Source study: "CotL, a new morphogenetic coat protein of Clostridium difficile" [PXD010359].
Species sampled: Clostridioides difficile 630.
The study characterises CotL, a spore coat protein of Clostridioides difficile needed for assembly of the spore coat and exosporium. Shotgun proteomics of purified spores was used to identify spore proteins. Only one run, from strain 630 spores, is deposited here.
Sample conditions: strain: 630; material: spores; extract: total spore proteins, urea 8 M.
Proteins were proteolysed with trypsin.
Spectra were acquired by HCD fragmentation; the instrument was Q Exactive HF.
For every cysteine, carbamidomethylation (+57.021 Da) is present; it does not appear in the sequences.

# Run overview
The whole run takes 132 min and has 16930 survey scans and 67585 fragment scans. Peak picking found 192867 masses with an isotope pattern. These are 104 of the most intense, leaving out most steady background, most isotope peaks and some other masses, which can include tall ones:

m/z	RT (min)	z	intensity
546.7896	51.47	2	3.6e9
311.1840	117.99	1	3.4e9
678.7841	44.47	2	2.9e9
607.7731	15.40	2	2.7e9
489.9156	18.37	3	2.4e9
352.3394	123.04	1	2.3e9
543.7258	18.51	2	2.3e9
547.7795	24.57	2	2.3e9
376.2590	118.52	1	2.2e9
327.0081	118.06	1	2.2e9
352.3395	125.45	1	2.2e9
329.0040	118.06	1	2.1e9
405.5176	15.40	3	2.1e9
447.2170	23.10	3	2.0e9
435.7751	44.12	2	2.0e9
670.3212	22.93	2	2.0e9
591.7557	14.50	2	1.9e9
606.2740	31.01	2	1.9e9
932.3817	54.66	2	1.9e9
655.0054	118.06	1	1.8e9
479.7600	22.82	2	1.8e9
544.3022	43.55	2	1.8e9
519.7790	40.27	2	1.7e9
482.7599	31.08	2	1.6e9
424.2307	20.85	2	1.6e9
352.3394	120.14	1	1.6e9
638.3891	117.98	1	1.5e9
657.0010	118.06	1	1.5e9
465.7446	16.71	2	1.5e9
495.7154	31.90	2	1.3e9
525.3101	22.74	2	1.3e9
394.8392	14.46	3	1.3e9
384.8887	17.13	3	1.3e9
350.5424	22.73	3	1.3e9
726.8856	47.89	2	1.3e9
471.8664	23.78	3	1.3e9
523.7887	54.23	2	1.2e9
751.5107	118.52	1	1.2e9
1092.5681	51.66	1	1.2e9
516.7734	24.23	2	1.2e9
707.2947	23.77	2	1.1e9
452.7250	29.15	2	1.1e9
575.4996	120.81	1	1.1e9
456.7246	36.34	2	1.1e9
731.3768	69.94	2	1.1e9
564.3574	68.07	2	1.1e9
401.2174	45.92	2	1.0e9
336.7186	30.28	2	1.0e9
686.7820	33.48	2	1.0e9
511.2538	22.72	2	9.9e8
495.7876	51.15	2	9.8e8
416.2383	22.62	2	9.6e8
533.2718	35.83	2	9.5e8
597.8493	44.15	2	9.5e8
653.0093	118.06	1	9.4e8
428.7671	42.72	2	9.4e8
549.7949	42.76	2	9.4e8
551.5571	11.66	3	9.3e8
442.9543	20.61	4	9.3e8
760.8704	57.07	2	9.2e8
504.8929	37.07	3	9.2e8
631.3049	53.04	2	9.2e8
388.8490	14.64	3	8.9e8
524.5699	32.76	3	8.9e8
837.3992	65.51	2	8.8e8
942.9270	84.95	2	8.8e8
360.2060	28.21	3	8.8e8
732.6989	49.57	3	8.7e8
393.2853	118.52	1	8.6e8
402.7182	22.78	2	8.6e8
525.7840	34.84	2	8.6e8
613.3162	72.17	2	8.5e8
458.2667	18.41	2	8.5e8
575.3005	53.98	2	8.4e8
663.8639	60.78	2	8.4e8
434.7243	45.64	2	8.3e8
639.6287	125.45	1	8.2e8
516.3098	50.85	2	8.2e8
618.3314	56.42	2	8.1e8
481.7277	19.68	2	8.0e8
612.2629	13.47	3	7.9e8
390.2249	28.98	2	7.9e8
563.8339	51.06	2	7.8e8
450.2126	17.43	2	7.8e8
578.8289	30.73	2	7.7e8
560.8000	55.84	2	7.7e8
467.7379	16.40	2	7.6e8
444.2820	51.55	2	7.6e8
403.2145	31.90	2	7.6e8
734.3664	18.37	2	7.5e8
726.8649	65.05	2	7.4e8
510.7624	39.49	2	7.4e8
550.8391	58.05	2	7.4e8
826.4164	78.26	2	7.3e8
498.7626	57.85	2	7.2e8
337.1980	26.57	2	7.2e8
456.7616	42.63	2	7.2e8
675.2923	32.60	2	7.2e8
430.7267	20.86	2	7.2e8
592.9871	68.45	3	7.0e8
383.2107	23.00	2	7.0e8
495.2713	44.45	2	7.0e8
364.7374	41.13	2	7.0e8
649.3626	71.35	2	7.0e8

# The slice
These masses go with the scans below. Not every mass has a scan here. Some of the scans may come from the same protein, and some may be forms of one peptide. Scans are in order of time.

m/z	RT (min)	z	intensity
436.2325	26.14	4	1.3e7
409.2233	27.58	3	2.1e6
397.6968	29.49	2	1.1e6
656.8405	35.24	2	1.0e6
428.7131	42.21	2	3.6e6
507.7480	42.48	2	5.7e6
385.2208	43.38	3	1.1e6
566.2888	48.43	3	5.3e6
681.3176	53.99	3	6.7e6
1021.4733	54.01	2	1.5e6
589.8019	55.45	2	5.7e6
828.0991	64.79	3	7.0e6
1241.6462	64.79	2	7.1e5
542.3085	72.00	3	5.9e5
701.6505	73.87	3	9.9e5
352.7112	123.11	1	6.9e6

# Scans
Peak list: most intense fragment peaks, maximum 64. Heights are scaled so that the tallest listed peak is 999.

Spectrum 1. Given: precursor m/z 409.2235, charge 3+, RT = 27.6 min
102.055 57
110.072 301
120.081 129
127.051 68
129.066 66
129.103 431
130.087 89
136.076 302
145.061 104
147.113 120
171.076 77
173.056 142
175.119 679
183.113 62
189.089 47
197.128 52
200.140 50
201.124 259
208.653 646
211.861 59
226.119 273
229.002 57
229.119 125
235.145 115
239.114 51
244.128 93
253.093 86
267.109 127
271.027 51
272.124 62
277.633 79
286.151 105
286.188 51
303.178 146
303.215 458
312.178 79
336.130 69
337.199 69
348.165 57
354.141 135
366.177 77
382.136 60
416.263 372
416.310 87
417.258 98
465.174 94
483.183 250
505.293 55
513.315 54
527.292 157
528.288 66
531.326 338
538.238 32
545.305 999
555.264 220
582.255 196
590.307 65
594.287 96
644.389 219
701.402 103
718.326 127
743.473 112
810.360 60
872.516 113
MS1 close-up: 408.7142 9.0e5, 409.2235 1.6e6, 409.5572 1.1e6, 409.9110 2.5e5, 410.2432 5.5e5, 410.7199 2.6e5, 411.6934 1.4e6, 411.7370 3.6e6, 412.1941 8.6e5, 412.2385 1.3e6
Likeliest peptide: TDHEVLDLKR (prob. 99%)
Peak labels: 102.055 = E immonium, 110.072 = H immonium, 175.119 = y1, 189.089 = a2, 200.140 = y3-NH3²⁺, 208.653 = y3²⁺, 286.188 = y2-NH3, 303.215 = y2, 336.130 = b3-H2O, 337.199 = y8³⁺, 348.165 = int. HEV-H2O, 354.141 = b3, 366.177 = int. HEV, 382.136 = int. DHE, 465.174 = b4-H2O, 483.183 = b4, 505.293 = y8²⁺, 513.315 = y4-H2O, 531.326 = y4, 582.255 = b5, 743.473 = y6, 810.360 = b7, 872.516 = y7

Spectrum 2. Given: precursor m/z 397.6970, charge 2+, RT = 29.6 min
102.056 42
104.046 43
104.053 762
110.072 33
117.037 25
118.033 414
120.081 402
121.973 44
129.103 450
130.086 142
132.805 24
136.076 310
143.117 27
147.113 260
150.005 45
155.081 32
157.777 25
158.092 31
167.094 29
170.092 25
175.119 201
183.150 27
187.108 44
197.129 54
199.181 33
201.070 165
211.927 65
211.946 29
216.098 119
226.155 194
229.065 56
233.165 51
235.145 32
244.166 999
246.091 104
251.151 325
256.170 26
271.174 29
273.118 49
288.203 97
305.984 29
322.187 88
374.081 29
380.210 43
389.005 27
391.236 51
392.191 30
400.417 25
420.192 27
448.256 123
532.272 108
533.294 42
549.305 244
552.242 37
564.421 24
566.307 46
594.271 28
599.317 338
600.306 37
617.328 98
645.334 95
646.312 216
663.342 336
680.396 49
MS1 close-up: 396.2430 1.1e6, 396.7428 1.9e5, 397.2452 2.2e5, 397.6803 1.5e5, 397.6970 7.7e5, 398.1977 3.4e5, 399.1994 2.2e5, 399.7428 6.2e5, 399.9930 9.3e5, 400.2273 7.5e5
Likeliest peptide: MNTGFPK (prob. 99%)
Peak labels: 104.053 = M immonium, 120.081 = F immonium, 129.103 = y1-H2O, 130.086 = y1-NH3, 147.113 = y1, 216.098 = int. NT, 226.155 = y2-H2O, 229.065 = b2-NH3, 244.166 = y2, 246.091 = b2, 273.118 = int. NTG, 391.236 = y3, 448.256 = y4, 532.272 = y5-NH3, 549.305 = y5, 645.334 = y6-H2O, 646.312 = y6-NH3, 663.342 = y6

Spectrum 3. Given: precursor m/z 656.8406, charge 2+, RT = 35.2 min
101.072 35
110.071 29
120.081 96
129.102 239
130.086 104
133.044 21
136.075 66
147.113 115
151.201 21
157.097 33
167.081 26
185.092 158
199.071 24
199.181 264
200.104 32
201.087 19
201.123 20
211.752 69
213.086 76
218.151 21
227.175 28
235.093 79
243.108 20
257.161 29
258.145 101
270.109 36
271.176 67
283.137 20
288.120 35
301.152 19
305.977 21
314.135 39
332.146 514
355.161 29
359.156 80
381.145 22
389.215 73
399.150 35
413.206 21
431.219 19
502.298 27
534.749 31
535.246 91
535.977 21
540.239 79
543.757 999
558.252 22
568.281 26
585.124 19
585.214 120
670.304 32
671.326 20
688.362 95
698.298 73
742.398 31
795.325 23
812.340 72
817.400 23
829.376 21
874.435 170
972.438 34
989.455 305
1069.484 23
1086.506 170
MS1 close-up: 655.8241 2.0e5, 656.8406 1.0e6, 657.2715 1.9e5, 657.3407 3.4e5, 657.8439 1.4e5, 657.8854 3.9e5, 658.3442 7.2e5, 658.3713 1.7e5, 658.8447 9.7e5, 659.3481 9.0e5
Likeliest peptide: IIPDGEGEINQK (prob. 99%)
Peak labels: 101.072 = Q immonium, 129.102 = y1-H2O, 130.086 = y1-NH3, 147.113 = y1, 185.092 = int. PD-CO, 199.181 = a2, 213.086 = int. PD, 227.175 = b2, 243.108 = int. NQ, 257.161 = y2-H2O, 258.145 = y2-NH3, 270.109 = int. PDG, 389.215 = y3, 399.150 = int. PDGE, 502.298 = y4, 534.749 = y10-H2O²⁺, 535.246 = y10-NH3²⁺, 543.757 = y10²⁺, 585.214 = int. PDGEGE, 688.362 = y6, 817.400 = y7, 874.435 = y8, 989.455 = y9, 1069.484 = y10-NH3, 1086.506 = y10

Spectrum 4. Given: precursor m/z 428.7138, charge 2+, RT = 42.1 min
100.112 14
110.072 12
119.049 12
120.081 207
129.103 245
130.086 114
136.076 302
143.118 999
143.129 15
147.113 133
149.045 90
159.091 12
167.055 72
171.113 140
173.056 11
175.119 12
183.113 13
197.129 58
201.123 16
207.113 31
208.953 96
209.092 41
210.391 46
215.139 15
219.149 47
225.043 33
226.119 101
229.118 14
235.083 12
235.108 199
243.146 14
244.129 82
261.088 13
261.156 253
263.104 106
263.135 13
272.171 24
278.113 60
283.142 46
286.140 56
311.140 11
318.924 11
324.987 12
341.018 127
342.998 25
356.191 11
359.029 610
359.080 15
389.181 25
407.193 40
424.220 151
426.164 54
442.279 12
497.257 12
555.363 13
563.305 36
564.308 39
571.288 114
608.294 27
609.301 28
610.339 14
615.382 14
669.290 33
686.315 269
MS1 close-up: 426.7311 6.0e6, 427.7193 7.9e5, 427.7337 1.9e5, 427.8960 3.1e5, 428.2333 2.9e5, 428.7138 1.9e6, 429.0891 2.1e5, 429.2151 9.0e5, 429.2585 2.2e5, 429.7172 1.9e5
Likeliest peptide: GLDFYNK (prob. 50%) or GIDFYNK (prob. 50%)
Peak labels (top candidate): 120.081 = F immonium, 129.103 = y1-H2O, 130.086 = y1-NH3, 136.076 = Y immonium, 143.118 = a2, 147.113 = y1, 171.113 = b2, 201.123 = int. LD-CO, 229.118 = int. LD, 235.108 = int. DF-CO, 243.146 = y2-H2O, 244.129 = y2-NH3, 261.156 = y2, 263.104 = int. DF, 278.113 = int. YN, 286.140 = b3, 311.140 = int. FY, 407.193 = y3-NH3, 424.220 = y3, 426.164 = int. DFY, 571.288 = y4, 669.290 = y5-NH3, 686.315 = y5

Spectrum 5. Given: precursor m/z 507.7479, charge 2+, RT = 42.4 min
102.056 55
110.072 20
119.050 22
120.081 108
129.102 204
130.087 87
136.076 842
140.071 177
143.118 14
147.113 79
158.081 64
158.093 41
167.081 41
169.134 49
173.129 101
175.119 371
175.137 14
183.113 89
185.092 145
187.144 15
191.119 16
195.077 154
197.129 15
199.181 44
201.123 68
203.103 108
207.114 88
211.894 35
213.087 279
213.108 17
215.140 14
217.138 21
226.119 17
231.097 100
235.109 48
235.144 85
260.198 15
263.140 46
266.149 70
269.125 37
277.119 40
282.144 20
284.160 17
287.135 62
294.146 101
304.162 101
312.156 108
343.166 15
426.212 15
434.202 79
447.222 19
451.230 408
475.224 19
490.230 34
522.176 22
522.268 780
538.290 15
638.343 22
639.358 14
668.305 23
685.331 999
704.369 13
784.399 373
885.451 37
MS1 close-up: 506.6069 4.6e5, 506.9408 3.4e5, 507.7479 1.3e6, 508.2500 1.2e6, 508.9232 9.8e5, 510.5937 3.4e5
Likeliest peptide: ETVYAFER (prob. 99%)
Peak labels: 102.056 = a1, 120.081 = F immonium, 136.076 = Y immonium, 158.093 = y1-NH3, 173.129 = int. TV-CO, 175.119 = y1, 183.113 = int. TV-H2O, 201.123 = int. TV, 203.103 = a2, 207.114 = int. YA-CO, 213.087 = b2-H2O, 231.097 = b2, 235.109 = int. YA, 235.144 = int. VY-CO, 263.140 = int. VY, 277.119 = int. FE, 287.135 = y2-NH3, 304.162 = y2, 312.156 = b3-H2O, 343.166 = y5²⁺, 434.202 = y3-NH3, 451.230 = y3, 475.224 = b4-H2O, 522.268 = y4, 668.305 = y5-NH3, 685.331 = y5, 784.399 = y6, 885.451 = y7

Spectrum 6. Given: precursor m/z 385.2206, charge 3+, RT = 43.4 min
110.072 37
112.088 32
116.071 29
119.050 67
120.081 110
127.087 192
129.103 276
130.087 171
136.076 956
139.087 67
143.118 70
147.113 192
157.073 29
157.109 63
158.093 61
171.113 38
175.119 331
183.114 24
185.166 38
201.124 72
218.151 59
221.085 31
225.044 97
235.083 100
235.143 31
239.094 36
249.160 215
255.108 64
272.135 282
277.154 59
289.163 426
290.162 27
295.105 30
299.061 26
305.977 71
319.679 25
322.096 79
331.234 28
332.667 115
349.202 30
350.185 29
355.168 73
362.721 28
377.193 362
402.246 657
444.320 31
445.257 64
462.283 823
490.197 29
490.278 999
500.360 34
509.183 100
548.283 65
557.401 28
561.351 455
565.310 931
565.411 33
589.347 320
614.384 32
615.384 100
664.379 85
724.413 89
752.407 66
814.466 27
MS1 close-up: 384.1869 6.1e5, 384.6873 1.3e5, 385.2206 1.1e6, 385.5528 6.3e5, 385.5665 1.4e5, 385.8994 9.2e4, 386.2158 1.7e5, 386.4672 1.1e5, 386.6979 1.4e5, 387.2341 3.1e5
Likeliest peptide: RYGLVYINR (prob. 99%)
Peak labels: 112.088 = R-NH3 immonium, 136.076 = Y immonium, 143.118 = int. GL-CO, 157.109 = y1-H2O, 158.093 = y1-NH3, 171.113 = int. GL, 175.119 = y1, 249.160 = int. YI-CO, 272.135 = y2-NH3, 277.154 = int. YI, 289.163 = y2, 349.202 = a3, 377.193 = b3, 402.246 = y3, 462.283 = a4, 490.278 = b4, 548.283 = y4-NH3, 561.351 = a5, 565.310 = y4, 589.347 = b5, 664.379 = y5, 724.413 = a6, 752.407 = b6

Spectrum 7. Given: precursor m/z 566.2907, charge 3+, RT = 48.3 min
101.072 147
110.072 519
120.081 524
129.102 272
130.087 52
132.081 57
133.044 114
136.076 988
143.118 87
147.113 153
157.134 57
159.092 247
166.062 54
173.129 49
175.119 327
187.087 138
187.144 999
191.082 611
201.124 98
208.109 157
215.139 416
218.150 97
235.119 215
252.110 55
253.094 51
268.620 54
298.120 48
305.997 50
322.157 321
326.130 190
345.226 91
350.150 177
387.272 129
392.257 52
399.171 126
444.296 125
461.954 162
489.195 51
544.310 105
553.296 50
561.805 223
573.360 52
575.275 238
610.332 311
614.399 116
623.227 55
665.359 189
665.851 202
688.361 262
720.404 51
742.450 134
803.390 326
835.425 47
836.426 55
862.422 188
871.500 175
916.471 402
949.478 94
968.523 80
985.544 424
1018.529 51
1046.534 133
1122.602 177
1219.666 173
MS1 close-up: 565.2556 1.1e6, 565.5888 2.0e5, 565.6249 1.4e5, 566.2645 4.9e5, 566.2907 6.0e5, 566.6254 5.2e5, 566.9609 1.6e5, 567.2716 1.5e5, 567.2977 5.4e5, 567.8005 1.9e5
Likeliest peptide: YWQPHNEQNLIVR (prob. 99%)
Peak labels: 101.072 = Q immonium, 110.072 = H immonium, 136.076 = Y immonium, 159.092 = W immonium, 175.119 = y1, 235.119 = int. PH, 252.110 = int. HN, 322.157 = a2, 350.150 = b2, 387.272 = y3, 553.296 = y9-NH3²⁺, 561.805 = y9²⁺, 610.332 = y10²⁺, 614.399 = y5, 665.359 = y11-H2O²⁺, 665.851 = y11-NH3²⁺, 871.500 = y7, 968.523 = y8-NH3, 985.544 = y8, 1122.602 = y9, 1219.666 = y10
Likely interfering peptide: TIIDIGGQDAK, charge 2, m/z 565.81; its peaks: 147.113 = y1, 215.139 = b2, 218.150 = y2, 575.275 = y6, 688.361 = y7, 803.390 = y8, 916.471 = y9

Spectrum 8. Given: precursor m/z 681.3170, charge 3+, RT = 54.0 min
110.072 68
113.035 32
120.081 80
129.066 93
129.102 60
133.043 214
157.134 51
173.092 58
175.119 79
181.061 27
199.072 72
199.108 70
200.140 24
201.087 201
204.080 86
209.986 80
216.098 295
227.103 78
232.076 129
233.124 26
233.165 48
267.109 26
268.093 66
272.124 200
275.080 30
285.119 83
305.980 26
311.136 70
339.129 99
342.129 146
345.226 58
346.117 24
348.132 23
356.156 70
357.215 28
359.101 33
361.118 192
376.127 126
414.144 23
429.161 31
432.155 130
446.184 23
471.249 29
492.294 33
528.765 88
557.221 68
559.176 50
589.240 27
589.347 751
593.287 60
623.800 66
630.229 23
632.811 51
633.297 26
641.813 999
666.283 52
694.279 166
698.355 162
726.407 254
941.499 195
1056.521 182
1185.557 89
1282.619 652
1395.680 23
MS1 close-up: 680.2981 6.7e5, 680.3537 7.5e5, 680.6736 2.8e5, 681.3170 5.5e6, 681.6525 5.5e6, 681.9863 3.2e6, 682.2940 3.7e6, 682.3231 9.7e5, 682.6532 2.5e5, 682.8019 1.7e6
Likeliest peptide: TNCAEALPEDSQHPFGLR (prob. 99%)
Peak labels: 110.072 = H immonium, 120.081 = F immonium, 133.043 = C(cam) immonium, 173.092 = int. AE-CO, 175.119 = y1, 199.072 = b2-NH3, 199.108 = int. PE-CO, 201.087 = int. AE, 204.080 = int. CA-CO, 216.098 = b2, 227.103 = int. PE, 232.076 = int. CA, 272.124 = int. AEA, 275.080 = int. NC, 342.129 = int. PED, 345.226 = y3, 346.117 = int. NCA, 348.132 = a3, 359.101 = b3-NH3, 361.118 = int. CAE, 376.127 = b3, 429.161 = int. PEDS, 432.155 = int. CAEA, 471.249 = y8²⁺, 492.294 = y4, 528.765 = y9²⁺, 557.221 = int. PEDSQ, 589.347 = y5, 593.287 = y10²⁺, 632.811 = y11-H2O²⁺, 633.297 = y11-NH3²⁺, 641.813 = y11²⁺, 694.279 = int. PEDSQH, 698.355 = y12²⁺, 726.407 = y6, 941.499 = y8, 1056.521 = y9, 1185.557 = y10, 1282.619 = y11

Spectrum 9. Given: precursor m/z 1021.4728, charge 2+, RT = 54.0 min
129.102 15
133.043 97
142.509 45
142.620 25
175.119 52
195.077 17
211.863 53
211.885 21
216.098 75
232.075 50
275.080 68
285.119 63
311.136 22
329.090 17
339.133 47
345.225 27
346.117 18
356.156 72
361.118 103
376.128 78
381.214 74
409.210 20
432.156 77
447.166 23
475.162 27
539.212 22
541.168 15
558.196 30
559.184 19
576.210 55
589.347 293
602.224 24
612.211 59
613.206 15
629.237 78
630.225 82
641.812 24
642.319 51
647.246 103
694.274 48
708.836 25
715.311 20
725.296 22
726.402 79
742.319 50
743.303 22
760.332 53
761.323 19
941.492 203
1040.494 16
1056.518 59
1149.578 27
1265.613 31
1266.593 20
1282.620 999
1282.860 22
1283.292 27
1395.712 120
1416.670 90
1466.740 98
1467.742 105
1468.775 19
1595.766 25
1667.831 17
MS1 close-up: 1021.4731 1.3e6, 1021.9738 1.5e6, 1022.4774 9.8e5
The same neutral mass as scan 8, at another charge and at about the same time. The peaks in common include scan 8's y1, y3, y5, y6, y8, y9, y11 and y11²⁺.
Likeliest peptide: TNCAEALPEDSQHPFGLR (prob. 99%)
Peak labels: 133.043 = C(cam) immonium, 175.119 = y1, 216.098 = b2, 232.075 = int. CA, 275.080 = int. NC, 345.225 = y3, 346.117 = int. NCA, 361.118 = int. CAE, 376.128 = b3, 432.156 = int. CAEA, 447.166 = b4, 475.162 = int. NCAE, 558.196 = b5-H2O, 559.184 = b5-NH3, 576.210 = b5, 589.347 = y5, 629.237 = b6-H2O, 630.225 = b6-NH3, 641.812 = y11²⁺, 647.246 = b6, 726.402 = y6, 742.319 = b7-H2O, 743.303 = b7-NH3, 760.332 = b7, 941.492 = y8, 1056.518 = y9, 1282.620 = y11, 1395.712 = y12, 1466.740 = y13, 1467.742 = y13 13C, 1595.766 = y14

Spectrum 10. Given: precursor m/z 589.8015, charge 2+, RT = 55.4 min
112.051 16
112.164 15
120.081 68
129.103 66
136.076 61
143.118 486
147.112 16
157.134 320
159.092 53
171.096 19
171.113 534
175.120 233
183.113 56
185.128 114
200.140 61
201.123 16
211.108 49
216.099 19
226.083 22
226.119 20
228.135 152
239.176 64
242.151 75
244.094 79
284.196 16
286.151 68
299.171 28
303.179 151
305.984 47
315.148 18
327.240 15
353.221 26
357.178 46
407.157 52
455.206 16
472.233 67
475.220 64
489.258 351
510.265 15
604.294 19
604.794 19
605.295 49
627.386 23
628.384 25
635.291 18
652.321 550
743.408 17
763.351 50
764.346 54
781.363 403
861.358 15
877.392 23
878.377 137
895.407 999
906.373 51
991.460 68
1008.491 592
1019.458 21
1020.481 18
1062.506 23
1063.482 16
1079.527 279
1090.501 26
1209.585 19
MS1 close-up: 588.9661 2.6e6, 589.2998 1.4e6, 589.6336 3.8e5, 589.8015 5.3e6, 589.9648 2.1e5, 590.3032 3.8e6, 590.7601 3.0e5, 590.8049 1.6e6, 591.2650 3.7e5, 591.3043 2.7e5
Likeliest peptide: VALNEYWQR (prob. 99%)
Peak labels: 136.076 = Y immonium, 143.118 = a2, 157.134 = int. AL-CO, 159.092 = W immonium, 171.113 = b2, 175.120 = y1, 185.128 = int. AL, 200.140 = int. LN-CO, 216.099 = int. NE-CO, 226.083 = int. NE-H2O, 228.135 = int. LN, 244.094 = int. NE, 284.196 = b3, 286.151 = y2-NH3, 299.171 = int. ALN, 303.179 = y2, 315.148 = int. WQ, 357.178 = int. LNE, 407.157 = int. NEY, 472.233 = y3-NH3, 489.258 = y3, 635.291 = y4-NH3, 652.321 = y4, 763.351 = y5-H2O, 781.363 = y5, 877.392 = y6-H2O, 878.377 = y6-NH3, 895.407 = y6, 991.460 = y7-NH3, 1008.491 = y7, 1062.506 = y8-NH3, 1079.527 = y8

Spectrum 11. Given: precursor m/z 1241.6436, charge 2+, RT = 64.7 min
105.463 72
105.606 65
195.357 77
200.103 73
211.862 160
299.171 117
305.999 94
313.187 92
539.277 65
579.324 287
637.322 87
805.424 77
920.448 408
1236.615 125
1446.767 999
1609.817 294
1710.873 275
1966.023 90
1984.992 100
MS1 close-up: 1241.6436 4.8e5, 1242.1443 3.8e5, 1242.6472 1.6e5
Likeliest peptide: IGAAVSSSVTYPLTSKPEDVYAAR (prob. 90%)
Peak labels: 200.103 = int. GAA, 299.171 = int. GAAV, 313.187 = b4, 579.324 = y5, 805.424 = y14²⁺, 920.448 = y8, 1236.615 = y11, 1446.767 = y13, 1609.817 = y14, 1710.873 = y15

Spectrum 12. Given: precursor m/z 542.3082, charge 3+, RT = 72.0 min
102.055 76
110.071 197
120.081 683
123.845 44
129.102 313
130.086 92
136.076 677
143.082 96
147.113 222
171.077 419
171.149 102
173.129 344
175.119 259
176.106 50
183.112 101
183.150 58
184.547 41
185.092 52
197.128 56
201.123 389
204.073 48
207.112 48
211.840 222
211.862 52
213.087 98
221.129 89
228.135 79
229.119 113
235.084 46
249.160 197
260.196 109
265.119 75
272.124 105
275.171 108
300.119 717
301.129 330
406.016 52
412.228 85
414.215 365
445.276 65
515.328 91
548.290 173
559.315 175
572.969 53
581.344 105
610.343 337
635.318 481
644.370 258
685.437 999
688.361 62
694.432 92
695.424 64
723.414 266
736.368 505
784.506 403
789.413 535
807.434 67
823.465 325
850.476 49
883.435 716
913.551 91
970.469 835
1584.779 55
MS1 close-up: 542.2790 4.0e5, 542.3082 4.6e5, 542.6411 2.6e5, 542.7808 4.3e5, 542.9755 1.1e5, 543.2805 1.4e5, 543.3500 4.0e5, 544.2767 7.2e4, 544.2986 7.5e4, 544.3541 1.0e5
Likeliest peptide: YHLPVIITENGLGAK (prob. 99%)
Peak labels: 102.055 = E immonium, 110.071 = H immonium, 129.102 = y1-H2O, 130.086 = y1-NH3, 136.076 = Y immonium, 147.113 = y1, 201.123 = y2-NH3, 228.135 = int. GLG, 275.171 = y3, 301.129 = b2, 414.215 = b3, 445.276 = y5, 559.315 = y6, 610.343 = b5, 688.361 = y7, 695.424 = a6, 723.414 = b6, 789.413 = y8

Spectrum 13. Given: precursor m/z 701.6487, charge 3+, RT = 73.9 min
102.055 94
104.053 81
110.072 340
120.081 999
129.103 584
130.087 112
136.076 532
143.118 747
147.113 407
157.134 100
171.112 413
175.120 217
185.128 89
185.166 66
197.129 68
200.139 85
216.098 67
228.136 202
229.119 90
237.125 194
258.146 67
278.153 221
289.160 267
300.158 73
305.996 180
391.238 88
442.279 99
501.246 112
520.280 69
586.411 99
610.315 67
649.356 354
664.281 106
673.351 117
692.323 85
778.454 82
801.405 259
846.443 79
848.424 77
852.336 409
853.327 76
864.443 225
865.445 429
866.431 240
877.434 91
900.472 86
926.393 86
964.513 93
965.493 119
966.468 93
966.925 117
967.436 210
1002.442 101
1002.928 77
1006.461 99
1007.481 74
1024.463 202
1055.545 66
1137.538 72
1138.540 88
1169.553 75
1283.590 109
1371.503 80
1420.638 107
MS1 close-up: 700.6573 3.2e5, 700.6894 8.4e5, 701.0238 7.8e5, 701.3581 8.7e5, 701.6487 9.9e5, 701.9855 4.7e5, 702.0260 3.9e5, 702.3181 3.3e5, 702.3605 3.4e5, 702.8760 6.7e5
Likeliest peptide: VASDFYHNYEEDIELMK (prob. 99%)
Peak labels: 102.055 = E immonium, 104.053 = M immonium, 110.072 = H immonium, 120.081 = F immonium, 129.103 = y1-H2O, 130.087 = y1-NH3, 136.076 = Y immonium, 143.118 = a2, 147.113 = y1, 171.112 = b2, 229.119 = int. DI, 258.146 = b3, 278.153 = y2, 391.238 = y3, 520.280 = y4, 877.434 = y7, 966.925 = y15²⁺, 1002.442 = y16²⁺, 1006.461 = y8, 1169.553 = y9, 1283.590 = y10, 1420.638 = y11

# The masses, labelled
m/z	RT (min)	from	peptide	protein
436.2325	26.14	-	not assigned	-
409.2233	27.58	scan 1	TDHEVLDLKR	6-phospho-beta-glucosidase (Q18A15)
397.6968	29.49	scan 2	MNTGFPK	6-phospho-beta-glucosidase (Q18A15)
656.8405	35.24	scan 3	IIPDGEGEINQK	6-phospho-beta-glucosidase (Q18A15)
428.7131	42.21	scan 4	GLDFYNK (I or L uncertain)	6-phospho-beta-glucosidase (Q18A15)
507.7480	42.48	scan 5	ETVYAFER	6-phospho-beta-glucosidase (Q18A15)
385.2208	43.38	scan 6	RYGLVYINR	6-phospho-beta-glucosidase (Q18A15)
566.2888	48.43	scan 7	YWQPHNEQNLIVR	6-phospho-beta-glucosidase (Q18A15)
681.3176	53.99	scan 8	TNCAEALPEDSQHPFGLR	6-phospho-beta-glucosidase (Q18A15)
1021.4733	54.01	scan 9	TNCAEALPEDSQHPFGLR	6-phospho-beta-glucosidase (Q18A15)
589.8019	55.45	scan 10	VALNEYWQR	6-phospho-beta-glucosidase (Q18A15)
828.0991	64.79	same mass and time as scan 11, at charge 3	IGAAVSSSVTYPLTSKPEDVYAAR	6-phospho-beta-glucosidase (Q18A15)
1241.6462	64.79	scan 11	IGAAVSSSVTYPLTSKPEDVYAAR	6-phospho-beta-glucosidase (Q18A15)
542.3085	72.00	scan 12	YHLPVIITENGLGAK	6-phospho-beta-glucosidase (Q18A15)
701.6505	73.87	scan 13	VASDFYHNYEEDIELMK	6-phospho-beta-glucosidase (Q18A15)
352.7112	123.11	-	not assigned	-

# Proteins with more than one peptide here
- Scans 1, 2, 3, 4, 5, 6, 7, 8, 9, 10, 11, 12 and 13: 12 peptides of 6-phospho-beta-glucosidase (CD630_08180, Q18A15). These scans cover residues 1-7, 50-66, 82-100, 136-143, 158-170, 217-240, 299-316, 352-375 and 430-448 of its 468 residues.